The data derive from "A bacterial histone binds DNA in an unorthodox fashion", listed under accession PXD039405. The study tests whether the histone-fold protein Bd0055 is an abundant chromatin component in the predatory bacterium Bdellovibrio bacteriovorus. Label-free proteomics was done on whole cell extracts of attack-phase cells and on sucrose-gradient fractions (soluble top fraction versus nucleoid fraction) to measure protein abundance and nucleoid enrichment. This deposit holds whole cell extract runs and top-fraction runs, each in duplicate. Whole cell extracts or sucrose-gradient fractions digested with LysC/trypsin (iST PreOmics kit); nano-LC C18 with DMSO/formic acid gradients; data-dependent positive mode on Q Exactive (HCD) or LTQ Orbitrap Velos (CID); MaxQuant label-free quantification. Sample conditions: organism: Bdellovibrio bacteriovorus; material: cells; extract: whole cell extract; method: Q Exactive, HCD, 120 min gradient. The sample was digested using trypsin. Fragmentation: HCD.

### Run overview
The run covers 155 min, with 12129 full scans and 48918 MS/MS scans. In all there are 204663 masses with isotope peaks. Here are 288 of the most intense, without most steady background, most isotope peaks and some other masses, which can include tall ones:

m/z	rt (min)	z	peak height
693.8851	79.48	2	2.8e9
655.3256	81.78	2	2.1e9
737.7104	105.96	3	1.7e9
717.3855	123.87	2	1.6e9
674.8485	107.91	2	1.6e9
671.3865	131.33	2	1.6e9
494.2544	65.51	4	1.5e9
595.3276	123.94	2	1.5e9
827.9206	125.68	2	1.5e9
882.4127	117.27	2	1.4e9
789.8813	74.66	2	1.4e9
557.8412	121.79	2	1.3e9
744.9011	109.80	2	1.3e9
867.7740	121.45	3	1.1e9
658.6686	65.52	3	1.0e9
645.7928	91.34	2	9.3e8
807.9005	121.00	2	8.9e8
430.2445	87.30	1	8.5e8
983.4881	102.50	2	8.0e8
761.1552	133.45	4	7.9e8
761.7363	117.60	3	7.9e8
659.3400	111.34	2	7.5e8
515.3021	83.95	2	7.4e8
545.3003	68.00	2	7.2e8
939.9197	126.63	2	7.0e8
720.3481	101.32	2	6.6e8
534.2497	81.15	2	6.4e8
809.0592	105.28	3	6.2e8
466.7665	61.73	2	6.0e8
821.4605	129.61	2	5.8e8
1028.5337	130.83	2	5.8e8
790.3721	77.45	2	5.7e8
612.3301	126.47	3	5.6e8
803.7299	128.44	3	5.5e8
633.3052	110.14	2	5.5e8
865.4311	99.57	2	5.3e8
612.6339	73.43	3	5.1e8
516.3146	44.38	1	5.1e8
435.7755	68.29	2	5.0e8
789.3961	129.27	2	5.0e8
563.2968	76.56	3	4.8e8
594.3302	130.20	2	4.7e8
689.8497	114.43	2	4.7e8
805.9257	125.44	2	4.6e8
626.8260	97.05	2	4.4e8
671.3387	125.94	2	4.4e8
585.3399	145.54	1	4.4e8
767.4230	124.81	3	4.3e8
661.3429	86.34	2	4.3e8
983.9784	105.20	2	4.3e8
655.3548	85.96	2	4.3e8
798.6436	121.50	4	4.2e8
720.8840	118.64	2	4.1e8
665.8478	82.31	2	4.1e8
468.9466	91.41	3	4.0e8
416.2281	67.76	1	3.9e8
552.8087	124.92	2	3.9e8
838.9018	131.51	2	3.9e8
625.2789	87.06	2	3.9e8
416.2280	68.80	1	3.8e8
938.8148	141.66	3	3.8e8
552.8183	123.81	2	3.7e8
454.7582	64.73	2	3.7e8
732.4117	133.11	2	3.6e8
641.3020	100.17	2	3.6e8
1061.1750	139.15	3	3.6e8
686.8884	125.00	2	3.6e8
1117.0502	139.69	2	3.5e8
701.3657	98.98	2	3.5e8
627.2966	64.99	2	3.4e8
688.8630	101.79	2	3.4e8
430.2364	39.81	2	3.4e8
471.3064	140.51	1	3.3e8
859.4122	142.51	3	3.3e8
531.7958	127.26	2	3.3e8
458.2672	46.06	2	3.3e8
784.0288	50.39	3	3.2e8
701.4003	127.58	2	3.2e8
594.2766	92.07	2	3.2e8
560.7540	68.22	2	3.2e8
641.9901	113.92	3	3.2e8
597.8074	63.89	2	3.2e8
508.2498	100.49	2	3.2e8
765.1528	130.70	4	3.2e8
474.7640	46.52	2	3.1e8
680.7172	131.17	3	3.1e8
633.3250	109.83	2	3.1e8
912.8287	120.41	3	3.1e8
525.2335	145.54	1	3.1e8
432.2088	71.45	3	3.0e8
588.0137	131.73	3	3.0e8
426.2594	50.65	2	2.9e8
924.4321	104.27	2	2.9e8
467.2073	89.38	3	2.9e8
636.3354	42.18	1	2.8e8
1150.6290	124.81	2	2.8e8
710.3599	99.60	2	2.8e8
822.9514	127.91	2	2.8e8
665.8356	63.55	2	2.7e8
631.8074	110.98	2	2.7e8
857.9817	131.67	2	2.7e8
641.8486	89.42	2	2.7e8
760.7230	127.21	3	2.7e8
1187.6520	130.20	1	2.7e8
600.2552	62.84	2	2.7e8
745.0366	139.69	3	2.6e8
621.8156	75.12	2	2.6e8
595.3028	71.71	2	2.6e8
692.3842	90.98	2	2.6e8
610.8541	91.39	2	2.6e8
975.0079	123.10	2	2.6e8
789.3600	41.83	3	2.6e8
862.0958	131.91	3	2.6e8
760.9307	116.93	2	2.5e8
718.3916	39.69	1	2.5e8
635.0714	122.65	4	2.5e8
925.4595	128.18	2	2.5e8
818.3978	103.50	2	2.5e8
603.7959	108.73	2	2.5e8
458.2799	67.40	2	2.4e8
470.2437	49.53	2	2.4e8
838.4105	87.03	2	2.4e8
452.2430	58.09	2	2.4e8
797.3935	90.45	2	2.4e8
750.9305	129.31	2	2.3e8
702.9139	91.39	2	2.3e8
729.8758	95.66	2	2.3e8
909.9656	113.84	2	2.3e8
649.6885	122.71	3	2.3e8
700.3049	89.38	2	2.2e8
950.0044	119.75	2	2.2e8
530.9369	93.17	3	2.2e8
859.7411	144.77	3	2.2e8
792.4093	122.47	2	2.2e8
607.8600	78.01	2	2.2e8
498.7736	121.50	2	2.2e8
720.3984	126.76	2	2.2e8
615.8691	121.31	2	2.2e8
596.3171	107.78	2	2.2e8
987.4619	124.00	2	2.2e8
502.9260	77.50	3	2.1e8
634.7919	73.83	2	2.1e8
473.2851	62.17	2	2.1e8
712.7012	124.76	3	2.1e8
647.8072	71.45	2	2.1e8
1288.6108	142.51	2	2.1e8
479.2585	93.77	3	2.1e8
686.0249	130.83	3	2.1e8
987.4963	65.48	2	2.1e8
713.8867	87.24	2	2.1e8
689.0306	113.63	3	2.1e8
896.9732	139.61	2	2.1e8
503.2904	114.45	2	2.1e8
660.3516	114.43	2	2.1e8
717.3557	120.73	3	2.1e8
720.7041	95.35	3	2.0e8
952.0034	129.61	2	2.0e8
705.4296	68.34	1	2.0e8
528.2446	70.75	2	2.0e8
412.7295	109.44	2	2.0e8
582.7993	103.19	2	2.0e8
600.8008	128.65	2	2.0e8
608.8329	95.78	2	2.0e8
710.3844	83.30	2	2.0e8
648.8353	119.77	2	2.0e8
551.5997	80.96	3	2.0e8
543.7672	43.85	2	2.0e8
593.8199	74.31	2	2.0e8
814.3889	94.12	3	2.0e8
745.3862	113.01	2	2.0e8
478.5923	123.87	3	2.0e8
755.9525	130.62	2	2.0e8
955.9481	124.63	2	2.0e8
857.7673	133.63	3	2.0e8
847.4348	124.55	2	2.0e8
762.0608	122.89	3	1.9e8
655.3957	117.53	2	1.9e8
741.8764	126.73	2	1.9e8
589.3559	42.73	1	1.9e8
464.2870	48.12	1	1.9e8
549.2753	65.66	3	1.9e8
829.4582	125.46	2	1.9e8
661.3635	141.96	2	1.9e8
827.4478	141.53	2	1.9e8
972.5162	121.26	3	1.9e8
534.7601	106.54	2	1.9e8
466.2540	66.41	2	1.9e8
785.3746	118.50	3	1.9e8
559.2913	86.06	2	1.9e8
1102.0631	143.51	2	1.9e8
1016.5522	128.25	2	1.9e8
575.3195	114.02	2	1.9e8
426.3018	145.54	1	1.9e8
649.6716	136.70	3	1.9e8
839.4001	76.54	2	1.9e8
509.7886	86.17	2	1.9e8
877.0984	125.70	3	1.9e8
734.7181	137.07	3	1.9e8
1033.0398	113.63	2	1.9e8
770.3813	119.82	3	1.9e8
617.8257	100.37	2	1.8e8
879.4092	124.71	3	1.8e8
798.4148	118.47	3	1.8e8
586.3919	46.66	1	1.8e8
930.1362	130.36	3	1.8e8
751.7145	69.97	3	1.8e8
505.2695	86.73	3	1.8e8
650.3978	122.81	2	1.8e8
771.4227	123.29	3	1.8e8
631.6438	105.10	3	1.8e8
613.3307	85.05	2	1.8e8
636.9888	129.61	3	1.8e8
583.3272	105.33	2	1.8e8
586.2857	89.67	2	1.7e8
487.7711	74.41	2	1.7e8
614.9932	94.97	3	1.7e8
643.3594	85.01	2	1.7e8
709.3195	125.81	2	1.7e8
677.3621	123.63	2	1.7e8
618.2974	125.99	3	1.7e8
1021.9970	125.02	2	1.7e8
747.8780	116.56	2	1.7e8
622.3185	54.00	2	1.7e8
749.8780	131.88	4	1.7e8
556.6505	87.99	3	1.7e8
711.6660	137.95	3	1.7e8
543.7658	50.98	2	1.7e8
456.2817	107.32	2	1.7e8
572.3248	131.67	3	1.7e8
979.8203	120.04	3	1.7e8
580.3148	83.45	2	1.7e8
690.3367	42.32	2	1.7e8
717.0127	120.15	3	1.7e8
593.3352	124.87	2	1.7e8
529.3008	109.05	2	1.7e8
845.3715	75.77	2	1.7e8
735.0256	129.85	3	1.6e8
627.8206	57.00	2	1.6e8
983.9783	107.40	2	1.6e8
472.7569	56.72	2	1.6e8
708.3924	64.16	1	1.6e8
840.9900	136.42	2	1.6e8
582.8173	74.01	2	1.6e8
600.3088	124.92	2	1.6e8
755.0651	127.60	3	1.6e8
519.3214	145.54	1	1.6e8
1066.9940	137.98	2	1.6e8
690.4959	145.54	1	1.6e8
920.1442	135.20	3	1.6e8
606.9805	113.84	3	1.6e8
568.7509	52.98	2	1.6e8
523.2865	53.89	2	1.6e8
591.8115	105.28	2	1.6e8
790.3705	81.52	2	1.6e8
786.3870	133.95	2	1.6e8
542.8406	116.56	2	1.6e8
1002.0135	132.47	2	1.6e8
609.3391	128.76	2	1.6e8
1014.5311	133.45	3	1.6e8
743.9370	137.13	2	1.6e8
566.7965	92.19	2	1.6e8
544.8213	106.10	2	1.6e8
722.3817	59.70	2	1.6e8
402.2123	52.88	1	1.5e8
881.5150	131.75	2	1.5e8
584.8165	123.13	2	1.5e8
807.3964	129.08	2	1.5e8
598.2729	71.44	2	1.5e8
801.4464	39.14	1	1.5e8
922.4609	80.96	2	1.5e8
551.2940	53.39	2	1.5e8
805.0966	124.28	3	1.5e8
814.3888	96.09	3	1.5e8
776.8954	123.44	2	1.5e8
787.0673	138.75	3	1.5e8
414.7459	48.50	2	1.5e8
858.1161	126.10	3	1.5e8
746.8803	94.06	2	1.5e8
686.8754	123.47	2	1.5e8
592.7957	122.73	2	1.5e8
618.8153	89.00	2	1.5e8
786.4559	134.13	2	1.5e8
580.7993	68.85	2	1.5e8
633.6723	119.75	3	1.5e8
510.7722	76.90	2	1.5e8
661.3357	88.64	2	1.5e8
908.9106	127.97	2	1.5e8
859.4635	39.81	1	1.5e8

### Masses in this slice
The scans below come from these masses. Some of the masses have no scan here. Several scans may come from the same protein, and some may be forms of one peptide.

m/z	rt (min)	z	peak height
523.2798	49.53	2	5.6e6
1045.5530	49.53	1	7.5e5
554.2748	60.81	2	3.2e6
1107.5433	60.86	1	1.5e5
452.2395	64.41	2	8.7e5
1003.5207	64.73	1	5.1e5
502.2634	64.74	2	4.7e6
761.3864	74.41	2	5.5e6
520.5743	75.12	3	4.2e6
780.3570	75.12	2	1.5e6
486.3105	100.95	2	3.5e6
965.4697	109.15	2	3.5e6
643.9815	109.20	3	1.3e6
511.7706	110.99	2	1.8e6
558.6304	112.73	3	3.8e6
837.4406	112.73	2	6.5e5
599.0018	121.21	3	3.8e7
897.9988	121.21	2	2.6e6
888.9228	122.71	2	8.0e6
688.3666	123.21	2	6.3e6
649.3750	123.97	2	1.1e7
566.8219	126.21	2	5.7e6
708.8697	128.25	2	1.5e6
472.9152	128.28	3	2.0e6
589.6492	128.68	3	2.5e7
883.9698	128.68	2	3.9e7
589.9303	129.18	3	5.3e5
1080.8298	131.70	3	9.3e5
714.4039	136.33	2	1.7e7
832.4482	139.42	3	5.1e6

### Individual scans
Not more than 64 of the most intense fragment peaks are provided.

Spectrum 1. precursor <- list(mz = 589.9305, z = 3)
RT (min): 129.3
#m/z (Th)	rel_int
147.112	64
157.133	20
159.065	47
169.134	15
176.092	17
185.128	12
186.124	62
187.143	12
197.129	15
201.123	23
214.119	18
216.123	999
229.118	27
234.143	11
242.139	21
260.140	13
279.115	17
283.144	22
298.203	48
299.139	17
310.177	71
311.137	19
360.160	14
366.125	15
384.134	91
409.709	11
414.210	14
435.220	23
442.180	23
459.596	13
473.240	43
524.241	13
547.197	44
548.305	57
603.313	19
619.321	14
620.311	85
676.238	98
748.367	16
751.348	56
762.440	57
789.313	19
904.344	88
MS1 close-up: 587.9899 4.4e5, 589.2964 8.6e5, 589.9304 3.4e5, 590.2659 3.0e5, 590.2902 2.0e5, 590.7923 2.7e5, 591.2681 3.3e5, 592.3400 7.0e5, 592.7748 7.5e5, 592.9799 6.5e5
Proposed peptide: DMHYEIDLMFYYK (very strong, 99%)
Peak assignments:
- y(1), 147.112
- y(2), 310.177
- internal-DLM, 360.160
- b(3)-H2O, 366.125
- b(3), 384.134
- internal-MFY, 442.180
- y(3), 473.240
- b(4), 547.197
- y(4), 620.311
- b(5), 676.238
- y(5), 751.348
- b(6), 789.313
- b(7), 904.344

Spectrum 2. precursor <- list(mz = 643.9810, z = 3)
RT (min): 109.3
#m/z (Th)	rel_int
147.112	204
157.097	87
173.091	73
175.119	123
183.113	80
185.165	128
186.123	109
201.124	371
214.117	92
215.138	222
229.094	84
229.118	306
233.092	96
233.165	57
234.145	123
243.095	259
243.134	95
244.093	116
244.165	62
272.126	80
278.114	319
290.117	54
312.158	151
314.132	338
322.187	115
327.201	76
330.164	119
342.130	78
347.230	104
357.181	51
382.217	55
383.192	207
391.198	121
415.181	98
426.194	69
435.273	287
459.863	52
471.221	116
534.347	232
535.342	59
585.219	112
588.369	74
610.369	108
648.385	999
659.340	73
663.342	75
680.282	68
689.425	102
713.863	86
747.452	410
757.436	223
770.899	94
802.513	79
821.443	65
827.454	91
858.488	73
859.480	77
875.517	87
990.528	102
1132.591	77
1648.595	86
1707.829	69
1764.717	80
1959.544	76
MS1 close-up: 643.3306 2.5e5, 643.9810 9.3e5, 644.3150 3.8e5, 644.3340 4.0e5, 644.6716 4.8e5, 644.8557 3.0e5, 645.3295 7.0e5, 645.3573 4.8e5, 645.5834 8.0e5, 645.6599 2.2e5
Proposed peptide: LENNPEDQDQVNVLFR (very strong, 99%)
Peak assignments:
- y(1), 175.119
- a(2), 215.138
- b(2), 243.134
- y(2), 322.187
- internal-NVL, 327.201
- internal-PED, 342.130
- b(3), 357.181
- y(3), 435.273
- b(4), 471.221
- y(4), 534.347
- internal-PEDQD, 585.219
- y(5), 648.385
- b(6)-NH3, 680.282
- y(6), 747.452
- y(7)-NH3, 858.488
- y(7), 875.517
- y(8), 990.528

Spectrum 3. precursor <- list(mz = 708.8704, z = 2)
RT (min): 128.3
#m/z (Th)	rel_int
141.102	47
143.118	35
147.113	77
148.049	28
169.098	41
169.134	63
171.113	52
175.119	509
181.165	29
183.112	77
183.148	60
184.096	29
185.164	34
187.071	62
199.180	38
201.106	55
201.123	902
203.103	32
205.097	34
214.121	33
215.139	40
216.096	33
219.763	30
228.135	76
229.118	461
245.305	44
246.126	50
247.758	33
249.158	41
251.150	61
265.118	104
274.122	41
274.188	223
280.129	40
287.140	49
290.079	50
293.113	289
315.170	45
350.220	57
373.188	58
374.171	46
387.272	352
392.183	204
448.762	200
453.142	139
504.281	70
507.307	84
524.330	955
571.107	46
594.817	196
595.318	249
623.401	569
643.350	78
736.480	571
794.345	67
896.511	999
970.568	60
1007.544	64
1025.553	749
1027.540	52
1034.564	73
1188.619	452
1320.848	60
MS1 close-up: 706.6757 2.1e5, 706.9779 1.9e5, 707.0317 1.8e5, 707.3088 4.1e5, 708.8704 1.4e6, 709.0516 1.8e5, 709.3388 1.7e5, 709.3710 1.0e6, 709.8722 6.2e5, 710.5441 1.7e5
Proposed peptide: DLYEC(+57.02)LVHLVR (very strong, 99%)
Peak assignments:
- y(1), 175.119
- a(2), 201.123
- b(2), 229.118
- internal-C(+57.02)L-CO, 246.126
- internal-HL, 251.150
- internal-YE-CO, 265.118
- internal-C(+57.02)L, 274.122
- y(2), 274.188
- internal-EC(+57.02), 290.079
- internal-YE, 293.113
- internal-LVH, 350.220
- internal-C(+57.02)LV, 373.188
- b(3)-H2O, 374.171
- y(3), 387.272
- b(3), 392.183
- y(7) 2+, 448.762
- internal-YEC(+57.02), 453.142
- y(8)-H2O 2+, 504.281
- y(4)-NH3, 507.307
- y(4), 524.330
- y(9) 2+, 594.817
- y(9) 2+ iso1, 595.318
- y(5), 623.401
- y(6), 736.480
- b(6), 794.345
- y(7), 896.511
- y(8)-H2O, 1007.544
- y(8), 1025.553
- y(9), 1188.619

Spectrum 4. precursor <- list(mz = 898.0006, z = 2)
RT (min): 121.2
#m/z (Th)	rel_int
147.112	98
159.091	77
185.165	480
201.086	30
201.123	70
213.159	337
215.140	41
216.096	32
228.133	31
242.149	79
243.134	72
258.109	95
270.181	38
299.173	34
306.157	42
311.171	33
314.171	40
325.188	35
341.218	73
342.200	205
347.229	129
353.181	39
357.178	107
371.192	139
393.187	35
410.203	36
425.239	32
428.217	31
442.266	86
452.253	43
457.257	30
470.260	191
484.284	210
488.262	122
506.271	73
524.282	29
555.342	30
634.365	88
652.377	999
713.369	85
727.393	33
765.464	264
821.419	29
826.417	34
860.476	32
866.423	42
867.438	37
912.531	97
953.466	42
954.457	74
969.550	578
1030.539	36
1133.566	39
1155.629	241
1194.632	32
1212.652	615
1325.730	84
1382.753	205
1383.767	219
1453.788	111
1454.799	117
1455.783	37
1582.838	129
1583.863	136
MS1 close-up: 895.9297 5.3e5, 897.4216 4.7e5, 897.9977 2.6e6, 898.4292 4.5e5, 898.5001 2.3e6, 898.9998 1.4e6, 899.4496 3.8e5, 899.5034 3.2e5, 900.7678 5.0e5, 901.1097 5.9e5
Proposed peptide: VIEAGLGWGFLPAHSIK (very strong, 99%)
Peak assignments:
- y(1), 147.112
- W immonium, 159.091
- a(2), 185.165
- internal-EA, 201.086
- internal-SI, 201.123
- b(2), 213.159
- internal-IE-CO, 215.140
- internal-GLG, 228.133
- internal-AGL, 242.149
- internal-IE, 243.134
- internal-EAG, 258.109
- internal-AGLG, 299.173
- internal-PAH, 306.157
- internal-IEA, 314.171
- b(3), 342.200
- y(3), 347.229
- internal-IEAG, 371.192
- internal-PAHS, 393.187
- a(5), 442.266
- b(5)-H2O, 452.253
- b(5), 470.260
- y(4), 484.284
- internal-PAHSI, 506.271
- y(6)-H2O, 634.365
- y(6), 652.377
- y(14) 2+, 727.393
- y(7), 765.464
- y(8), 912.531
- y(9), 969.550
- b(10), 1030.539
- y(10), 1155.629
- y(11)-H2O, 1194.632
- y(11), 1212.652
- y(12), 1325.730
- y(13), 1382.753
- y(13) iso1, 1383.767
- y(14), 1453.788
- y(14) iso1, 1454.799
- y(15), 1582.838

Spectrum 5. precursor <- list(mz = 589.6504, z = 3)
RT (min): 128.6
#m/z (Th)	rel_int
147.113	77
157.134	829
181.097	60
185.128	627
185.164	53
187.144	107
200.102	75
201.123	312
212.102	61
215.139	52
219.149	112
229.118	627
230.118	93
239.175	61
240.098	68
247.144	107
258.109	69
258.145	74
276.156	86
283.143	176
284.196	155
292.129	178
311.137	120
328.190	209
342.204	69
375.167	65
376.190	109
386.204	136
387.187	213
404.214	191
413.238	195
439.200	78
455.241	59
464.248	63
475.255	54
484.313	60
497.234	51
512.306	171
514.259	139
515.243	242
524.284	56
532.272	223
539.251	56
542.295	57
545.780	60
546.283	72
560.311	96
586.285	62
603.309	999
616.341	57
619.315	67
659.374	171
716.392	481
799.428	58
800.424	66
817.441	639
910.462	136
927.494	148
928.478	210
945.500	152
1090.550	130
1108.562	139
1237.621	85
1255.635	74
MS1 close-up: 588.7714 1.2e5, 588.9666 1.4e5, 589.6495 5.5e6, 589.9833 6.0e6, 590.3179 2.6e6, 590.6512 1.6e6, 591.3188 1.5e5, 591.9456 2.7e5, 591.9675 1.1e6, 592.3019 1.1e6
Proposed peptide: ALVEVFYQTLAQQEK (very strong, 99%)
Peak assignments:
- y(1), 147.113
- a(2), 157.134
- b(2), 185.128
- internal-TL-CO, 187.144
- internal-AQ, 200.102
- internal-VE-CO, 201.123
- internal-TL, 215.139
- internal-VF-CO, 219.149
- internal-VE, 229.118
- internal-QE-H2O, 240.098
- internal-VF, 247.144
- internal-QE, 258.109
- y(2)-H2O, 258.145
- y(2), 276.156
- internal-FY-CO, 283.143
- b(3), 284.196
- internal-YQ, 292.129
- internal-FY, 311.137
- internal-LVE, 342.204
- y(3)-H2O, 386.204
- y(3)-NH3, 387.187
- y(3), 404.214
- b(4), 413.238
- internal-FYQ, 439.200
- y(8)-H2O 2+, 464.248
- internal-VEVF, 475.255
- a(5), 484.313
- b(5), 512.306
- y(4)-H2O, 514.259
- y(4)-NH3, 515.243
- y(4), 532.272
- internal-EVFY, 539.251
- y(9)-H2O 2+, 545.780
- y(9)-H2O 2+ iso1, 546.283
- y(5)-NH3, 586.285
- y(5), 603.309
- y(10)-H2O 2+, 619.315
- b(6), 659.374
- y(6), 716.392
- y(7)-H2O, 799.428
- y(7), 817.441
- y(8)-H2O, 927.494
- y(8)-NH3, 928.478
- y(8), 945.500
- y(9)-H2O, 1090.550
- y(9), 1108.562
- y(10)-H2O, 1237.621
- y(10), 1255.635

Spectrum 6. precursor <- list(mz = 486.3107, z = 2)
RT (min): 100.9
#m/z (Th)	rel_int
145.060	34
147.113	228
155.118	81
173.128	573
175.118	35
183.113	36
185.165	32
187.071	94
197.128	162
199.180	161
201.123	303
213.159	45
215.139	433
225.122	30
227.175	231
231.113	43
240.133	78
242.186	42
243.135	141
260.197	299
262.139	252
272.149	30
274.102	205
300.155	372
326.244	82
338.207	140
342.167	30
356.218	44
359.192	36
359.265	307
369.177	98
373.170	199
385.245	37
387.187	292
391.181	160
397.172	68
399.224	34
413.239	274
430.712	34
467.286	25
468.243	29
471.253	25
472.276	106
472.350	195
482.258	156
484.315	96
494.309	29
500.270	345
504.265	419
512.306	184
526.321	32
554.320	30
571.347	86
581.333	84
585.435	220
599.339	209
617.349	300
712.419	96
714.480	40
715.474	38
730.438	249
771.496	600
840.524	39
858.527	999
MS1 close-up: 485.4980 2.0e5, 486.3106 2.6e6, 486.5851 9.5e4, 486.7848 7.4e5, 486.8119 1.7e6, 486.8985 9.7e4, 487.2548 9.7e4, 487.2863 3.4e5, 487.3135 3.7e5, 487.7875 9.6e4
Proposed peptide: LSGELLVLK (strong, 85%) or ISGELLVLK (very weak, 10%)
Mass alone cannot separate the I and L versions.
Peak assignments under the best match:
- internal-SG, 145.060
- y(1), 147.113
- a(2), 173.128
- b(2)-H2O, 183.113
- internal-LV-CO, 185.165
- internal-GE, 187.071
- internal-LL-CO, 199.180
- b(2), 201.123
- internal-LV, 213.159
- internal-LL, 227.175
- b(3)-H2O, 240.133
- y(2)-H2O, 242.186
- y(2), 260.197
- internal-SGE, 274.102
- internal-GEL, 300.155
- internal-LLV, 326.244
- a(4), 359.192
- y(3), 359.265
- b(4)-H2O, 369.177
- b(4), 387.187
- internal-GELL, 413.239
- a(5), 472.276
- y(4), 472.350
- b(5)-H2O, 482.258
- b(5), 500.270
- y(5), 585.435
- b(7), 712.419
- y(6), 714.480
- y(7), 771.496
- y(8)-H2O, 840.524
- y(8), 858.527
Probable co-eluting peptide: EILLLEDK (2+, m/z 486.78): b(2) 243.135, y(2) 262.139, b(3) 356.218, y(3) 391.181, y(4) 504.265, y(5) 617.349, y(6) 730.438

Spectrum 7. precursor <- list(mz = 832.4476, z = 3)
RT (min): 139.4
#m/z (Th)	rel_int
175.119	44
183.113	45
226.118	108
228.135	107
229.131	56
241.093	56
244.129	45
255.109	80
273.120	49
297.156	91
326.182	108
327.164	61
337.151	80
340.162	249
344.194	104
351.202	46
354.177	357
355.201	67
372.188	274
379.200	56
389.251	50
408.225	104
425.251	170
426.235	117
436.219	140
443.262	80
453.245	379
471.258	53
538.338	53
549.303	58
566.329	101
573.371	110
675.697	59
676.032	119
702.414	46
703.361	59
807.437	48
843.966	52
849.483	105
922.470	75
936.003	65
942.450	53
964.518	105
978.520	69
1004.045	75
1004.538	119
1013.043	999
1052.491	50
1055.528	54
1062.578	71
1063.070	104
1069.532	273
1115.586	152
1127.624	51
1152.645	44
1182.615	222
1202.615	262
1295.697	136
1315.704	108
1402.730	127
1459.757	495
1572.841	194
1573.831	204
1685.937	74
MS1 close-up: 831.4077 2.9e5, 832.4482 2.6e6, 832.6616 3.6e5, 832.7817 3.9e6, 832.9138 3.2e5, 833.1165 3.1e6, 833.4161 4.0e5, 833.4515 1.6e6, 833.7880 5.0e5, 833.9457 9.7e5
Proposed peptide: GSVGAVPGGQLLGSLSHEFEALLTR (very strong, 99%)
Peak assignments:
- y(1), 175.119
- b(3)-H2O, 226.118
- internal-VGA, 228.135
- b(3), 244.129
- internal-PGGQ, 340.162
- a(5), 344.194
- b(5)-H2O, 354.177
- b(5), 372.188
- y(3), 389.251
- a(6), 443.262
- b(6)-H2O, 453.245
- b(6), 471.258
- internal-PGGQLL, 566.329
- y(5), 573.371
- y(6), 702.414
- y(7), 849.483
- y(17) 2+, 936.003
- y(18) 2+, 964.518
- y(8), 978.520
- y(19)-H2O 2+, 1004.045
- y(19)-NH3 2+, 1004.538
- y(19) 2+, 1013.043
- y(20) 2+, 1062.578
- y(20) 2+ iso1, 1063.070
- y(9), 1115.586
- y(10), 1202.615
- y(11), 1315.704
- y(12), 1402.730
- y(13), 1459.757
- y(14), 1572.841
- y(14) iso1, 1573.831
- y(15), 1685.937

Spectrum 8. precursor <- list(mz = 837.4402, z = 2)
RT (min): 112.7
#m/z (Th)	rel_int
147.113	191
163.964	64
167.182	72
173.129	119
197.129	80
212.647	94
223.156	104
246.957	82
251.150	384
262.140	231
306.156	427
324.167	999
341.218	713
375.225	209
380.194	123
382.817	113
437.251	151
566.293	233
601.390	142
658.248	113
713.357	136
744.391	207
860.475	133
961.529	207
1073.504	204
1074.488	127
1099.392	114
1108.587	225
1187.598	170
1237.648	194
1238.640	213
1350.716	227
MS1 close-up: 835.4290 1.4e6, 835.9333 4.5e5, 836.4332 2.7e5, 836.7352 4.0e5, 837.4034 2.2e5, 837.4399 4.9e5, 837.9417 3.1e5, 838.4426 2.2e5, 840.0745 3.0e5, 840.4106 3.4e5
Proposed peptide: SVHLEFTGSDLLIDK (very strong, 99%)
Peak assignments:
- y(1), 147.113
- internal-HL-CO, 223.156
- internal-HL, 251.150
- y(2), 262.140
- b(3)-H2O, 306.156
- b(3), 324.167
- y(3), 375.225
- internal-HLE, 380.194
- b(4), 437.251
- b(5), 566.293
- y(5), 601.390
- b(6), 713.357
- y(13) 2+, 744.391
- y(8), 860.475
- y(9), 961.529
- y(10), 1108.587
- y(12), 1350.716

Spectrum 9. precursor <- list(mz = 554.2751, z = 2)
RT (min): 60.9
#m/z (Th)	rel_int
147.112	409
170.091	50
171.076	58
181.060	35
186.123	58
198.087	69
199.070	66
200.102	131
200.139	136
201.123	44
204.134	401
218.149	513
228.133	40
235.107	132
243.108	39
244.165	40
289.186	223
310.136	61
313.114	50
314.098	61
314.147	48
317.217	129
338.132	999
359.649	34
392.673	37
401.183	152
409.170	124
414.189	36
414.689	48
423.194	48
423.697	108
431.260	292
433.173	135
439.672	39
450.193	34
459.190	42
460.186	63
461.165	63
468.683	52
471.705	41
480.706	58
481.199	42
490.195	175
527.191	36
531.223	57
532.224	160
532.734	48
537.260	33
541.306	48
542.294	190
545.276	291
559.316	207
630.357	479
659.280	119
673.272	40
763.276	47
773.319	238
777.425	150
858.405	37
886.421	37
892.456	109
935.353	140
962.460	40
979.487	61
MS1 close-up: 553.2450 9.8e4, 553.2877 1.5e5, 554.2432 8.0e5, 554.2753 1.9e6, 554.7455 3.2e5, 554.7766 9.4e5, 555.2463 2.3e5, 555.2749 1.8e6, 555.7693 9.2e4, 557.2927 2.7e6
Proposed peptide: QSDFAQNLGK (very strong, 99%)
Peak assignments:
- y(1), 147.112
- y(2)-H2O, 186.123
- b(2)-H2O, 198.087
- b(2)-NH3, 199.070
- internal-AQ, 200.102
- internal-NL-CO, 200.139
- y(2), 204.134
- internal-NL, 228.133
- internal-QN, 243.108
- b(3)-H2O, 313.114
- b(3)-NH3, 314.098
- internal-AQN, 314.147
- y(3), 317.217
- y(4), 431.260
- b(4)-H2O, 460.186
- b(4)-NH3, 461.165
- b(5)-H2O, 531.223
- y(5)-NH3, 542.294
- precursor-H2O 2+, 545.276
- y(5), 559.316
- y(6), 630.357
- b(6)-H2O, 659.280
- b(7)-H2O, 773.319
- y(7), 777.425
- y(8), 892.456
- y(9)-NH3, 962.460
- y(9), 979.487

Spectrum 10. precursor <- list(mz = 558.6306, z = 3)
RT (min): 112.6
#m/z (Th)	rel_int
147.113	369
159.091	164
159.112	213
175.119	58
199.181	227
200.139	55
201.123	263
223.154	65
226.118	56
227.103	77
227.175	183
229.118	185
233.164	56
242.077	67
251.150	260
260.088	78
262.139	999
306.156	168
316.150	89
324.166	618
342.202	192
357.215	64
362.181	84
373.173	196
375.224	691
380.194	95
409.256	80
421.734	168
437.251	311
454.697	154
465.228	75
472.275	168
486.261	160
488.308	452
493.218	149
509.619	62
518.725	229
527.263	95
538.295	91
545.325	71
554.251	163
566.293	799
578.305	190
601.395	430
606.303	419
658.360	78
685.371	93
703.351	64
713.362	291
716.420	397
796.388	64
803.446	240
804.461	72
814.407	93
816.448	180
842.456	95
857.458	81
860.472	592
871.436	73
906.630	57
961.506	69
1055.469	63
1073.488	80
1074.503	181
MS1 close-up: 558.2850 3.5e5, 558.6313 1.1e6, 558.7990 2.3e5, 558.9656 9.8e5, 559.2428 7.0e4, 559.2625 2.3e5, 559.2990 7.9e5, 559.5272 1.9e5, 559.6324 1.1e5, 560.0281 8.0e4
Same neutral mass as scan 8, in a different charge state and at about the same time. Shared peaks include scan 8's b(4), b(5), b(6), y(1), y(2), y(3), y(5) and y(8).
Proposed peptide: SVHLEFTGSDLLIDK (very strong, 99%)
Peak assignments:
- y(1), 147.113
- a(2), 159.112
- internal-LL-CO, 199.181
- internal-DL-CO, 201.123
- internal-HL-CO, 223.154
- internal-LL, 227.175
- internal-DL, 229.118
- internal-GSD-H2O, 242.077
- internal-HL, 251.150
- internal-GSD, 260.088
- y(2), 262.139
- b(3)-H2O, 306.156
- internal-SDL, 316.150
- b(3), 324.166
- internal-DLL, 342.202
- y(3)-H2O, 357.215
- internal-HLE-H2O, 362.181
- internal-GSDL, 373.173
- y(3), 375.224
- internal-HLE, 380.194
- a(4), 409.256
- y(8)-H2O 2+, 421.734
- b(4), 437.251
- y(4), 488.308
- internal-HLEF, 527.263
- a(5), 538.295
- b(5), 566.293
- y(5), 601.395
- a(6), 685.371
- b(6), 713.362
- y(6), 716.420
- y(7), 803.446
- b(7), 814.407
- y(8)-H2O, 842.456
- y(8), 860.472
- b(8), 871.436
- b(10)-H2O, 1055.469
- b(10), 1073.488

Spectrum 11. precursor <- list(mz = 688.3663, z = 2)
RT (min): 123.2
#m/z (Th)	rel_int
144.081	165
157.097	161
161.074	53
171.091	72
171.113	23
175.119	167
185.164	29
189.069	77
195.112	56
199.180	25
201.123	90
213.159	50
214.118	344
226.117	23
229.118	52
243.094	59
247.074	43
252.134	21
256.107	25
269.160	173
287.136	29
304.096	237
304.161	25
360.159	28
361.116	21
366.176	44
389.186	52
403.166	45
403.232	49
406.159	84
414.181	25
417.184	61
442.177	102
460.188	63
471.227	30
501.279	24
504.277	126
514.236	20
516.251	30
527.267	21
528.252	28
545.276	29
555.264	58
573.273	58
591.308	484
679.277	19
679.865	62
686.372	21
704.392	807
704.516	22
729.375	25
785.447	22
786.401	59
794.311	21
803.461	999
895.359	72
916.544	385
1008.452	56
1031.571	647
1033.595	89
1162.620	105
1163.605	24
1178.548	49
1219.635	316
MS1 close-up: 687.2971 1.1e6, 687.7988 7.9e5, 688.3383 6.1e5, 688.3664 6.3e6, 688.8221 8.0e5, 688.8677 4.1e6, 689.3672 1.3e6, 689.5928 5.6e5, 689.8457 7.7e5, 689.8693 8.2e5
Proposed peptide: GVGMDIVLSTVER (very strong, 99%)
Peak assignments:
- b(2), 157.097
- internal-GM-CO, 161.074
- y(1), 175.119
- internal-IV-CO, 185.164
- internal-GM, 189.069
- internal-LS, 201.123
- internal-IV, 213.159
- b(3), 214.118
- internal-DI, 229.118
- internal-MD, 247.074
- y(2)-NH3, 287.136
- internal-GMD, 304.096
- y(2), 304.161
- internal-MDI, 360.159
- internal-VGMD, 403.166
- y(3), 403.232
- b(5)-H2O, 442.177
- b(5), 460.188
- y(4), 504.277
- a(6), 545.276
- b(6)-H2O, 555.264
- b(6), 573.273
- y(5), 591.308
- y(6), 704.392
- y(7)-H2O, 785.447
- y(7), 803.461
- y(8), 916.544
- y(9), 1031.571
- y(10), 1162.620
- y(11), 1219.635

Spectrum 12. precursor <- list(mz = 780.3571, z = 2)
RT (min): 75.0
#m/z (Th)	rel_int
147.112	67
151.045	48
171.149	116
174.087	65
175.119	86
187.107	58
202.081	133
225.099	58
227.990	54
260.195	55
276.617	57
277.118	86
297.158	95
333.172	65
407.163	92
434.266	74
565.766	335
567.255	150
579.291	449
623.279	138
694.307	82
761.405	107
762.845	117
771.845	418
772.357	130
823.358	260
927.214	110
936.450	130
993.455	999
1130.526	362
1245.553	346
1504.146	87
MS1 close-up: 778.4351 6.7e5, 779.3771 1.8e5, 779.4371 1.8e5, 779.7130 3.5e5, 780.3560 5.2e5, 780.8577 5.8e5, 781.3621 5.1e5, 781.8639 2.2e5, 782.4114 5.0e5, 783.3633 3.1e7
Proposed peptide: NSIDHGIEDQFER (very strong, 99%)
Peak assignments:
- a(2), 174.087
- y(1), 175.119
- b(2), 202.081
- internal-FE, 277.118
- b(3)-H2O, 297.158
- y(9) 2+, 565.766
- b(5), 567.255
- y(4), 579.291
- y(10) 2+, 623.279
- y(5), 694.307
- precursor-NH3 2+, 771.845
- y(6), 823.358
- y(7), 936.450
- y(8), 993.455
- y(9), 1130.526
- y(10), 1245.553

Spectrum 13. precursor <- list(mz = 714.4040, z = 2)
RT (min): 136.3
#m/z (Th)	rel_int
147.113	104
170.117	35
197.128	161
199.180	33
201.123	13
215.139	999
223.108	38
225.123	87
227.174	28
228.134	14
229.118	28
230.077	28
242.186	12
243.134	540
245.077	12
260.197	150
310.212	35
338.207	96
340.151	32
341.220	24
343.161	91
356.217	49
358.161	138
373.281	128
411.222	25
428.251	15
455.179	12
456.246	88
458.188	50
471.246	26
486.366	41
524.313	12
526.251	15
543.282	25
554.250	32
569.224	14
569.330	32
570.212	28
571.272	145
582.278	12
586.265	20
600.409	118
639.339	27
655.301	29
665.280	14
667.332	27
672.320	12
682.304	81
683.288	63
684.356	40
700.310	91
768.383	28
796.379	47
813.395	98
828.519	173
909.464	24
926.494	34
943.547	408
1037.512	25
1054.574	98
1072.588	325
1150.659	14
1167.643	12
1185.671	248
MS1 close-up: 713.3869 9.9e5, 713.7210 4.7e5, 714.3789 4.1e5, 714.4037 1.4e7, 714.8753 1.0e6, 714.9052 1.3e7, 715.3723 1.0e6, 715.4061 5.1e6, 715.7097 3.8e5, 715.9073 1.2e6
Proposed peptide: EILEDLDNLILK (very strong, 99%)
Peak assignments:
- y(1), 147.113
- internal-IL-CO, 199.180
- internal-DL-CO, 201.123
- a(2), 215.139
- b(2)-H2O, 225.123
- internal-IL, 227.174
- internal-NL, 228.134
- internal-DL, 229.118
- internal-DN, 230.077
- y(2)-H2O, 242.186
- b(2), 243.134
- internal-ED, 245.077
- y(2), 260.197
- b(3)-H2O, 338.207
- internal-LED-H2O, 340.151
- internal-NLI, 341.220
- internal-LDN, 343.161
- b(3), 356.217
- internal-LED, 358.161
- y(3), 373.281
- internal-LDNL, 456.246
- internal-DLDN, 458.188
- internal-ILED, 471.246
- y(4), 486.366
- b(5)-H2O, 582.278
- y(5), 600.409
- y(7), 828.519
- y(8), 943.547
- b(9)-H2O, 1037.512
- y(9)-H2O, 1054.574
- y(9), 1072.588
- y(10), 1185.671

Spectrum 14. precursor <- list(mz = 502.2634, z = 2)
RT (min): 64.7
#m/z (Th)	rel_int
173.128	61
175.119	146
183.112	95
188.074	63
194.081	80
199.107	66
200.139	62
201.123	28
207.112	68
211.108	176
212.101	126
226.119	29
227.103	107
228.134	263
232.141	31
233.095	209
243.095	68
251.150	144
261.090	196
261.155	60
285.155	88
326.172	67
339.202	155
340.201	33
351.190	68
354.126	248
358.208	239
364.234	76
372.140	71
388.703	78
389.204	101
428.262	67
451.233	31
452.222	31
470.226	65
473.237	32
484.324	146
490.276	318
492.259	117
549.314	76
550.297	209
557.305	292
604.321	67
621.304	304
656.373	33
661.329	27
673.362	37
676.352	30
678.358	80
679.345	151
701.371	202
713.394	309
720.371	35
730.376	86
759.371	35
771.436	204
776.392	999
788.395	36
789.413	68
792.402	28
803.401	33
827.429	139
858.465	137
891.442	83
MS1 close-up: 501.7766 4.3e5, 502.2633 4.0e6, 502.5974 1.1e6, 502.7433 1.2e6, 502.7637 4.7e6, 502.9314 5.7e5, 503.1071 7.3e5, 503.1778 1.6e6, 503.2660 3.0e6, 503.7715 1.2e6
Proposed peptide: VQPEVFER (very strong, 98%)
Peak assignments:
- y(1), 175.119
- a(2), 200.139
- b(2)-NH3, 211.108
- b(2), 228.134
- internal-PEV, 326.172
- y(6) 2+, 388.703
- y(3), 451.233
- internal-PEVF, 473.237
- y(4), 550.297
- y(5)-H2O, 661.329
- y(5), 679.345
- y(6)-NH3, 759.371
- y(6), 776.392

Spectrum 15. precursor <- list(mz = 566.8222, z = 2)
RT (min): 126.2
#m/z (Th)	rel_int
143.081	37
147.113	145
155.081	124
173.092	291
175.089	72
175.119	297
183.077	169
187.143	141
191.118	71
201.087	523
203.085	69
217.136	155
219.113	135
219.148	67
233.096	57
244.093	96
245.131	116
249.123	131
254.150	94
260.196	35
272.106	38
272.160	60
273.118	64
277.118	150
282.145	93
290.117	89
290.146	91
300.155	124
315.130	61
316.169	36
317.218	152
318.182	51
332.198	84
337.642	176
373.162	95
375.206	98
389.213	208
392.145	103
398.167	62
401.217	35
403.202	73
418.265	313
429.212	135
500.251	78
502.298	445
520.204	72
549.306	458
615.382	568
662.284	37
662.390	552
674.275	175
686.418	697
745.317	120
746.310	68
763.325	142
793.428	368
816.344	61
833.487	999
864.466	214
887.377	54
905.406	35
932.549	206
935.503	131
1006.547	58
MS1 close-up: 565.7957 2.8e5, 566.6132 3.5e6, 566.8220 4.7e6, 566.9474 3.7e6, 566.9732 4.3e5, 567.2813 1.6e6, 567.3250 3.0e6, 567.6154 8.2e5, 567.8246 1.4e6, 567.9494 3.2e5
Proposed peptide: EAVFALLVDR (very strong, 99%)
Peak assignments:
- a(2), 173.092
- y(1), 175.119
- b(2)-H2O, 183.077
- internal-FA-CO, 191.118
- b(2), 201.087
- internal-FA, 219.113
- a(3), 272.160
- y(2)-NH3, 273.118
- b(3)-H2O, 282.145
- y(2), 290.146
- b(3), 300.155
- internal-AVF, 318.182
- internal-FAL, 332.198
- y(3), 389.213
- b(4)-H2O, 429.212
- b(5)-H2O, 500.251
- y(4), 502.298
- y(5), 615.382
- y(6), 686.418
- y(7), 833.487
- y(8), 932.549
Probable co-eluting peptide: FEDQATAAAMLMTGIK (3+, m/z 566.61): y(1) 147.113, y(2) 260.196, b(2) 277.118, y(3) 317.218, b(3) 392.145, y(4) 418.265, b(4) 520.204, y(5) 549.306, y(6) 662.390, b(7) 763.325, y(7) 793.428, y(8) 864.466, y(9) 935.503, y(10) 1006.547

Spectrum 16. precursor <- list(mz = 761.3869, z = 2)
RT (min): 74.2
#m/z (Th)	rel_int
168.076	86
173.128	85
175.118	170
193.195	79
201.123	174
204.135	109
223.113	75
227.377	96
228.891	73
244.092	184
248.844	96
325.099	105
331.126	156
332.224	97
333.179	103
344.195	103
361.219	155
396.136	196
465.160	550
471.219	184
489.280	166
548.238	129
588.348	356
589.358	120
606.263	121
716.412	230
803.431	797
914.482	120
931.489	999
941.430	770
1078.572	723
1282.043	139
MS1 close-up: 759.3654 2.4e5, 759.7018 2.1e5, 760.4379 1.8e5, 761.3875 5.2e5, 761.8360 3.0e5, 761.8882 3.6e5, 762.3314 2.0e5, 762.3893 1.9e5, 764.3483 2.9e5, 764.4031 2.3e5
Proposed peptide: ISDQFQSQVQSVR (very strong, 99%)
Peak assignments:
- a(2), 173.128
- y(1), 175.118
- b(2), 201.123
- internal-DQ, 244.092
- internal-SDQ, 331.126
- y(3)-NH3, 344.195
- y(3), 361.219
- y(4), 489.280
- y(5), 588.348
- y(6), 716.412
- y(7), 803.431
- y(8)-NH3, 914.482
- y(8), 931.489
- y(9), 1078.572

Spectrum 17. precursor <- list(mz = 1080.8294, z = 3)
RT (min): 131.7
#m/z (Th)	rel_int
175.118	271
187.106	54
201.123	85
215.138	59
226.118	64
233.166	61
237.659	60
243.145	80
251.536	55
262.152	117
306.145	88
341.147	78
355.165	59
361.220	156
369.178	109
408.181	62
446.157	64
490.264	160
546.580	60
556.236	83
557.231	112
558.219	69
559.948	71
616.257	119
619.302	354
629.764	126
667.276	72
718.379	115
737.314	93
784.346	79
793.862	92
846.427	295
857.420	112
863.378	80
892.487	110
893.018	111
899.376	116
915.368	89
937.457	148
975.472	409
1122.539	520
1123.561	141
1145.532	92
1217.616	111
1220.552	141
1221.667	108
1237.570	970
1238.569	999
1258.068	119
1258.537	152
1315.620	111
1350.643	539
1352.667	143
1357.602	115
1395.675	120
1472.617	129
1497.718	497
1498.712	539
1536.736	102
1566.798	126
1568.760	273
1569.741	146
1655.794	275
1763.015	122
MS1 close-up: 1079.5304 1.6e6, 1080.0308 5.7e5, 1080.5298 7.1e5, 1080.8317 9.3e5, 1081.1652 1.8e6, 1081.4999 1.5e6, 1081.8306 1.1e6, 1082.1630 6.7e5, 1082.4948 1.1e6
Proposed peptide: SDENKPQDSQEVDLSAFIDFEQVEEVSR (very strong, 99%)
Peak assignments:
- y(1), 175.118
- internal-VS, 187.106
- internal-LS, 201.123
- internal-PQ, 226.118
- internal-NK, 243.145
- y(2), 262.152
- internal-SAF, 306.145
- internal-PQD, 341.147
- y(3), 361.220
- b(4), 446.157
- y(4), 490.264
- b(5)-H2O, 556.236
- b(5)-NH3, 557.231
- y(5), 619.302
- b(11) 2+, 629.764
- y(6), 718.379
- b(14)-H2O 2+, 784.346
- y(7), 846.427
- b(16)-H2O 2+, 863.378
- y(8), 975.472
- y(9), 1122.539
- y(10)-NH3, 1220.552
- y(10), 1237.570
- y(10) iso1, 1238.569
- b(11), 1258.537
- y(11), 1350.643
- b(12), 1357.602
- b(13), 1472.617
- y(12), 1497.718
- y(12) iso1, 1498.712
- y(13), 1568.760
- y(14), 1655.794

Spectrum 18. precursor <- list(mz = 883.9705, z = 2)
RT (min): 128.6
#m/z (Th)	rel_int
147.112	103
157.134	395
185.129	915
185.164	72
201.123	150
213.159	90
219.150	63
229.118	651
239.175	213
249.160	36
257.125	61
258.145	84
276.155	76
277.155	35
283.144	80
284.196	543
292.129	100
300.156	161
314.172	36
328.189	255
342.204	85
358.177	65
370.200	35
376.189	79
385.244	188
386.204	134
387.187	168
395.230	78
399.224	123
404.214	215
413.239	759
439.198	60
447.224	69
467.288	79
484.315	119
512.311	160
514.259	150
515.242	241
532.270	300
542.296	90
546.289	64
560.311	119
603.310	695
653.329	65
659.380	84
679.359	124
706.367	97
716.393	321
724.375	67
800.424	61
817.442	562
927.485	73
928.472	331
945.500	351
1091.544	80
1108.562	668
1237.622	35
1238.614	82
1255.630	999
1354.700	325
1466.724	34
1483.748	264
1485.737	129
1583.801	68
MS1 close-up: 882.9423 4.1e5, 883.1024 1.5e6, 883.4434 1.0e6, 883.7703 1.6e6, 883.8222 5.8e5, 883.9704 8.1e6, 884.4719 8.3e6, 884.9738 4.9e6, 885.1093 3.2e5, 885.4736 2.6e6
The same neutral mass as scan 5, at another charge and at about the same time. Recurring here: scan 5's y(3), y(4), y(5), y(6), y(7), y(8), y(9) and y(10).
Proposed peptide: ALVEVFYQTLAQQEK (very strong, 99%)
Peak assignments:
- y(1), 147.112
- a(2), 157.134
- b(2), 185.129
- internal-LV-CO, 185.164
- internal-VE-CO, 201.123
- internal-LV, 213.159
- internal-VE, 229.118
- internal-QQ, 257.125
- y(2)-H2O, 258.145
- y(2), 276.155
- b(3), 284.196
- internal-YQ, 292.129
- internal-VEV, 328.189
- internal-LVE, 342.204
- internal-EVF-H2O, 358.177
- internal-EVF, 376.189
- a(4), 385.244
- y(3)-H2O, 386.204
- y(3)-NH3, 387.187
- b(4)-H2O, 395.230
- y(3), 404.214
- b(4), 413.239
- internal-FYQ, 439.198
- a(5), 484.315
- b(5), 512.311
- y(4)-H2O, 514.259
- y(4)-NH3, 515.242
- y(4), 532.270
- y(5), 603.310
- b(6), 659.380
- y(6), 716.393
- y(7), 817.442
- y(8)-H2O, 927.485
- y(8)-NH3, 928.472
- y(8), 945.500
- y(9)-NH3, 1091.544
- y(9), 1108.562
- y(10)-H2O, 1237.622
- y(10)-NH3, 1238.614
- y(10), 1255.630
- y(11), 1354.700
- y(12)-NH3, 1466.724
- y(12), 1483.748

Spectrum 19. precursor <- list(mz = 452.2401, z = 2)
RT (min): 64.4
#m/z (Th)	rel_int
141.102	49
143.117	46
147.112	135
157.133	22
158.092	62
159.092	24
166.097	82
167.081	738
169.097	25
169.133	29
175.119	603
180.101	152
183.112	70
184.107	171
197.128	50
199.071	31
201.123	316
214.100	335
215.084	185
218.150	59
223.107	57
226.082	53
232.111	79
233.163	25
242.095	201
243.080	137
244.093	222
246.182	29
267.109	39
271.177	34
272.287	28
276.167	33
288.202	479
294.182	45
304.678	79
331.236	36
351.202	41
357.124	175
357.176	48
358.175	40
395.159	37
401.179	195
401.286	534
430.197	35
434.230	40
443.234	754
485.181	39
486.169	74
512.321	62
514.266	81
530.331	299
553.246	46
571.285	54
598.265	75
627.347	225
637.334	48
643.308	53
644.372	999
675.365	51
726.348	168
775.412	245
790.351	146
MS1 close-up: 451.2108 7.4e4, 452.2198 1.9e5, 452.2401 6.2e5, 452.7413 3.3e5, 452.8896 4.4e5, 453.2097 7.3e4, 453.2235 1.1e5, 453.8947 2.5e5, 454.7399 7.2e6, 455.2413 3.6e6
Proposed peptide: QMNELLR (very strong, 99%)
Peak assignments:
- y(1)-NH3, 158.092
- y(1), 175.119
- internal-NE-H2O, 226.082
- a(2), 232.111
- b(2)-H2O, 242.095
- b(2)-NH3, 243.080
- internal-NE, 244.093
- y(2)-NH3, 271.177
- y(2), 288.202
- b(3)-NH3, 357.124
- internal-NEL, 357.176
- y(3), 401.286
- precursor-H2O 2+, 443.234
- b(4)-H2O, 485.181
- b(4)-NH3, 486.169
- y(4)-H2O, 512.321
- y(4), 530.331
- b(5)-H2O, 598.265
- y(5)-NH3, 627.347
- y(5), 644.372
- y(6), 775.412

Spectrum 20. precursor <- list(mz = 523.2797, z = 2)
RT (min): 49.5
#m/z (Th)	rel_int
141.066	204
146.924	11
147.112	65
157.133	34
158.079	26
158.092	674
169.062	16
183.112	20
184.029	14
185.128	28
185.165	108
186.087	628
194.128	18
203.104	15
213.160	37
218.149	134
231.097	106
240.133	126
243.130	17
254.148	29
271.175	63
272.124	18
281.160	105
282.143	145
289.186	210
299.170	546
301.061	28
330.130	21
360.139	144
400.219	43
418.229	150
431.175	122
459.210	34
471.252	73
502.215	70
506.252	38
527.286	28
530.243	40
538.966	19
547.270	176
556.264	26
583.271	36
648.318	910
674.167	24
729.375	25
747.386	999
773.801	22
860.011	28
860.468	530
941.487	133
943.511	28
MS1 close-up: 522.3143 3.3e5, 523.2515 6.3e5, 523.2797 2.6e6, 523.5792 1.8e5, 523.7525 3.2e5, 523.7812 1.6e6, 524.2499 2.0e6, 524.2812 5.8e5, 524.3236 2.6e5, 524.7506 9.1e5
Proposed peptide: NALVTEEAAK (very strong, 99%)
Peak assignments:
- y(1), 147.112
- internal-AL-CO, 157.133
- a(2), 158.092
- b(2)-NH3, 169.062
- internal-AL, 185.128
- internal-LV-CO, 185.165
- b(2), 186.087
- internal-TE-CO, 203.104
- internal-LV, 213.160
- y(2), 218.149
- internal-TE, 231.097
- a(3), 271.175
- internal-EAA, 272.124
- b(3)-H2O, 281.160
- b(3)-NH3, 282.143
- y(3), 289.186
- b(3), 299.170
- internal-EEA, 330.130
- internal-TEE, 360.139
- y(4)-H2O, 400.219
- y(4), 418.229
- internal-TEEA, 431.175
- internal-VTEE, 459.210
- y(5)-NH3, 530.243
- y(5), 547.270
- y(6), 648.318
- y(7)-H2O, 729.375
- y(7), 747.386
- y(8), 860.468

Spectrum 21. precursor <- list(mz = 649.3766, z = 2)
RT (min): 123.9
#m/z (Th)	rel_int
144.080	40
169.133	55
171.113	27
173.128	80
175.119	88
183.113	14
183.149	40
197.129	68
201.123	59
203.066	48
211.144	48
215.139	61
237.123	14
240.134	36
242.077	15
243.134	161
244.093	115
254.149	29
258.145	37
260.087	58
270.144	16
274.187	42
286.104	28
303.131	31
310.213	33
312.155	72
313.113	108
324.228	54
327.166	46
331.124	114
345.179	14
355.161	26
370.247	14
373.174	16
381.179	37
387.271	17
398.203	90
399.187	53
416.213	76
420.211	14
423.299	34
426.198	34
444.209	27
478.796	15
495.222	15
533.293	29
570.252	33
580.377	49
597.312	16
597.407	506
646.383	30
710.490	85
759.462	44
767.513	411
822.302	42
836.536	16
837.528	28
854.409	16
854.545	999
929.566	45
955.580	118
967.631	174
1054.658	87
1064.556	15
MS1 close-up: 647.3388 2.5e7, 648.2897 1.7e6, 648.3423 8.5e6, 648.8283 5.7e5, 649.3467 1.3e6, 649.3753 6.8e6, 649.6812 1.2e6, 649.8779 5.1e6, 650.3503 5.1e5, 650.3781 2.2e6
Proposed peptide: AGDSLSGLPLLVR (very strong, 99%)
Peak assignments:
- internal-GL, 171.113
- internal-SL-CO, 173.128
- y(1), 175.119
- internal-SL-H2O, 183.113
- internal-LP-CO, 183.149
- internal-SL, 201.123
- internal-DS, 203.066
- internal-LP, 211.144
- internal-LSG-H2O, 240.134
- internal-GDS-H2O, 242.077
- b(3), 244.093
- internal-LSG, 258.145
- internal-GDS, 260.087
- y(2), 274.187
- a(4), 303.131
- b(4)-H2O, 313.113
- internal-LPL, 324.228
- b(4), 331.124
- internal-SLSG, 345.179
- y(3)-NH3, 370.247
- internal-GDSL, 373.174
- y(3), 387.271
- a(5), 416.213
- internal-PLLV, 423.299
- b(5)-H2O, 426.198
- b(5), 444.209
- b(7)-H2O, 570.252
- y(5)-NH3, 580.377
- y(5), 597.407
- y(6), 710.490
- y(7), 767.513
- y(8)-H2O, 836.536
- y(8), 854.545
- y(9), 967.631
- y(10), 1054.658
Probable co-eluting peptide: IEVPVLIISGEK (2+, m/z 648.89): b(2) 243.134, y(4) 420.211, y(5) 533.293, y(7) 759.462, y(9) 955.580

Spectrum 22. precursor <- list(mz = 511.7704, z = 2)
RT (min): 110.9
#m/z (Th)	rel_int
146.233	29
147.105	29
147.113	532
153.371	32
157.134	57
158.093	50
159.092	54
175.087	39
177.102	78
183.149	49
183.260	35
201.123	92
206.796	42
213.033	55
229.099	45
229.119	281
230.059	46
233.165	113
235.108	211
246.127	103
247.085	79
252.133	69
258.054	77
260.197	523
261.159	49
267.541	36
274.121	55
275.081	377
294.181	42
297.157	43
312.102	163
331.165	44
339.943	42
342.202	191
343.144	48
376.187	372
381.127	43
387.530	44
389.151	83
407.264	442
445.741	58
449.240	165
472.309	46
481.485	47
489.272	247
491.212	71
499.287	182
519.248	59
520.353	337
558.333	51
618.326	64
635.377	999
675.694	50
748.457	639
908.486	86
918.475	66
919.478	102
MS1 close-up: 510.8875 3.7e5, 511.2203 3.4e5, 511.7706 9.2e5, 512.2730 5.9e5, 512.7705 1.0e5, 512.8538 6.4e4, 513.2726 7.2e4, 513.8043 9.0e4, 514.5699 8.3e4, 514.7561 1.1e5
Proposed peptide: NC(+57.02)IDLFLK (very strong, 99%)
Peak assignments:
- y(1), 147.113
- internal-ID-CO, 201.123
- internal-ID, 229.119
- internal-LF-CO, 233.165
- internal-C(+57.02)I-CO, 246.127
- a(2), 247.085
- b(2)-NH3, 258.054
- y(2), 260.197
- internal-LF, 261.159
- internal-C(+57.02)I, 274.121
- b(2), 275.081
- internal-IDL, 342.202
- internal-DLF, 376.187
- internal-C(+57.02)ID, 389.151
- y(3), 407.264
- y(7)-H2O 2+, 445.741
- internal-IDLF, 489.272
- y(4), 520.353
- y(5), 635.377
- y(6), 748.457
- y(7), 908.486

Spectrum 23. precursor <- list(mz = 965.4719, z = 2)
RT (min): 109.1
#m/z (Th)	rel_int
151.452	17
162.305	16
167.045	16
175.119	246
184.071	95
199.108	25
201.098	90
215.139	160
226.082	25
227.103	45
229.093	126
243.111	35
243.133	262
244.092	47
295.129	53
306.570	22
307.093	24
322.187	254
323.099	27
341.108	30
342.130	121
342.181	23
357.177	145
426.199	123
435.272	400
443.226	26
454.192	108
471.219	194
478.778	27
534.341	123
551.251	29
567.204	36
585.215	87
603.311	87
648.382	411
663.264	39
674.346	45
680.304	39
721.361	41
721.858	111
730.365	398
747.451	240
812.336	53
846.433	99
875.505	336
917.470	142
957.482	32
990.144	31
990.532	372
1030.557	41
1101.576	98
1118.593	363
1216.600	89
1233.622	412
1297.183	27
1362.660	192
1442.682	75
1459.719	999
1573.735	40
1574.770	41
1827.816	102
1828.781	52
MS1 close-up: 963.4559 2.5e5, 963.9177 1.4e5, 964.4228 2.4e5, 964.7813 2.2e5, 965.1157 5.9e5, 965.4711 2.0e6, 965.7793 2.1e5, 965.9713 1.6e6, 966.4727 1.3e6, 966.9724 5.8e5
Same neutral mass as scan 2, in a different charge state and at about the same time. The peaks in common include scan 2's y(1), y(2), y(3), y(4), y(5), y(6), y(7) and y(8).
Proposed peptide: LENNPEDQDQVNVLFR (very strong, 99%)
Peak assignments:
- y(1), 175.119
- internal-PE-CO, 199.108
- internal-NN-CO, 201.098
- a(2), 215.139
- internal-EN-H2O, 226.082
- internal-PE, 227.103
- internal-NN, 229.093
- b(2), 243.133
- internal-EN, 244.092
- y(2), 322.187
- internal-PED, 342.130
- b(3), 357.177
- y(3), 435.272
- a(4), 443.226
- b(4)-NH3, 454.192
- b(4), 471.219
- y(4), 534.341
- b(5)-NH3, 551.251
- internal-PEDQD, 585.215
- y(5), 648.382
- y(12)-H2O 2+, 721.361
- y(12)-NH3 2+, 721.858
- y(12) 2+, 730.365
- y(6), 747.451
- b(7), 812.336
- y(7), 875.505
- y(8), 990.532
- y(9)-NH3, 1101.576
- y(9), 1118.593
- y(10)-NH3, 1216.600
- y(10), 1233.622
- y(11), 1362.660
- y(12)-NH3, 1442.682
- y(12), 1459.719

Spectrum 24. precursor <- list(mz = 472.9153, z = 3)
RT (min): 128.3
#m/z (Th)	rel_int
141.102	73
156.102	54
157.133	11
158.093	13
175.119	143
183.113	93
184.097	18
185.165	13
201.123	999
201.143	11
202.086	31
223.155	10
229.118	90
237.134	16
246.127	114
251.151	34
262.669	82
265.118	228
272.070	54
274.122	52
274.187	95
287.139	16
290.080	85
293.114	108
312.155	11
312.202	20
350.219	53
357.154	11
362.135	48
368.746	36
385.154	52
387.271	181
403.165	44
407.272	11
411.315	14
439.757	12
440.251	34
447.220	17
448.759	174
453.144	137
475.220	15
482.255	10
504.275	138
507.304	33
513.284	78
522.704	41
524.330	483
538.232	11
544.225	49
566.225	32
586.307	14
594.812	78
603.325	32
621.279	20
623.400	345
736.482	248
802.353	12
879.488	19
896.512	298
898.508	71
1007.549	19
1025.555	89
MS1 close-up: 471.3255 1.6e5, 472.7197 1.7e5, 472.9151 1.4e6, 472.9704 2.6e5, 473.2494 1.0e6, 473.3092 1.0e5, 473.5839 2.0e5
The same neutral mass as scan 3, in a different charge state and at about the same time. The peaks in common include scan 3's y(3), y(4), y(5), y(6), y(7), y(7) 2+, y(8) and y(9) 2+.
Proposed peptide: DLYEC(+57.02)LVHLVR (very strong, 99%)
Peak assignments:
- y(1)-NH3, 158.093
- y(1), 175.119
- a(2), 201.123
- internal-HL-CO, 223.155
- b(2), 229.118
- internal-VH, 237.134
- internal-C(+57.02)L-CO, 246.127
- internal-HL, 251.151
- y(4) 2+, 262.669
- internal-YE-CO, 265.118
- internal-EC(+57.02)-H2O, 272.070
- internal-C(+57.02)L, 274.122
- y(2), 274.187
- internal-EC(+57.02), 290.080
- internal-YE, 293.114
- y(5) 2+, 312.202
- internal-LVH, 350.219
- y(6) 2+, 368.746
- internal-EC(+57.02)L-H2O, 385.154
- y(3), 387.271
- internal-EC(+57.02)L, 403.165
- y(7)-NH3 2+, 440.251
- y(7) 2+, 448.759
- internal-YEC(+57.02), 453.144
- y(8)-H2O 2+, 504.275
- y(4)-NH3, 507.304
- y(8) 2+, 513.284
- y(4), 524.330
- internal-LYEC(+57.02), 566.225
- y(9) 2+, 594.812
- y(5), 623.400
- y(6), 736.482
- y(7)-NH3, 879.488
- y(7), 896.512
- y(8)-H2O, 1007.549
- y(8), 1025.555

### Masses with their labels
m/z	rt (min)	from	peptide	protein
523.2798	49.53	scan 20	NALVTEEAAK	cheA
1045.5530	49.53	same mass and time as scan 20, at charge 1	NALVTEEAAK	cheA
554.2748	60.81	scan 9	QSDFAQNLGK	cheA
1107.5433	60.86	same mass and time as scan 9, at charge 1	QSDFAQNLGK	cheA
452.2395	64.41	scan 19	QMNELLR	cheA
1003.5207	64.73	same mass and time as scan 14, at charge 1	VQPEVFER	cheA
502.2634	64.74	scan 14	VQPEVFER	cheA
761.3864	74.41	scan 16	ISDQFQSQVQSVR	cheA
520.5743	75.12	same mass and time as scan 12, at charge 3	NSIDHGIEDQFER	cheA
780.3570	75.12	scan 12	NSIDHGIEDQFER	cheA
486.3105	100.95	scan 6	LSGELLVLK	cheA
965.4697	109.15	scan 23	LENNPEDQDQVNVLFR	cheA
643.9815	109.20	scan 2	LENNPEDQDQVNVLFR	cheA
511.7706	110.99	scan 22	NC(+57.02)IDLFLK	cheA
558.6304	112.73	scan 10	SVHLEFTGSDLLIDK	cheA
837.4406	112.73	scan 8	SVHLEFTGSDLLIDK	cheA
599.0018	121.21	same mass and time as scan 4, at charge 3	VIEAGLGWGFLPAHSIK	lysR
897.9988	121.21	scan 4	VIEAGLGWGFLPAHSIK	lysR
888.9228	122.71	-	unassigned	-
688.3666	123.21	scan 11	GVGMDIVLSTVER	cheA
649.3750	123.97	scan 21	AGDSLSGLPLLVR	cheA
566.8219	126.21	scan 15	EAVFALLVDR	cheA
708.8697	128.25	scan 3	DLYEC(+57.02)LVHLVR	cheA
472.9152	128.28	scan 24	DLYEC(+57.02)LVHLVR	cheA
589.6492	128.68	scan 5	ALVEVFYQTLAQQEK	lysR
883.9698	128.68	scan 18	ALVEVFYQTLAQQEK	lysR
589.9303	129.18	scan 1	DMHYEIDLMFYYK	lysR
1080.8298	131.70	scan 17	SDENKPQDSQEVDLSAFIDFEQVEEVSR	cheA
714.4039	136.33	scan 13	EILEDLDNLILK	cheA
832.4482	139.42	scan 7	GSVGAVPGGQLLGSLSHEFEALLTR	cheA

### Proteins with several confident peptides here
- Scans 1, 4, 5 and 18: 3 peptides of Transcriptional regulator (LysR family) (lysR, Q6MNZ2). These scans cover residues 191-207, 222-234 and 241-255 of its 256 residues.
- Scans 2, 3, 6, 7, 8, 9, 10, 11, 12, 13, 14, 15, 16, 17, 19, 20, 21, 22, 23 and 24: 17 peptides of histidine kinase (cheA, Q6MQA1). These scans cover residues 2-29, 37-64, 71-95, 106-113, 182-197, 211-218, 220-242, 246-258, 267-281, 286-309, 354-363, 392-404 and 512-521 of its 578 residues.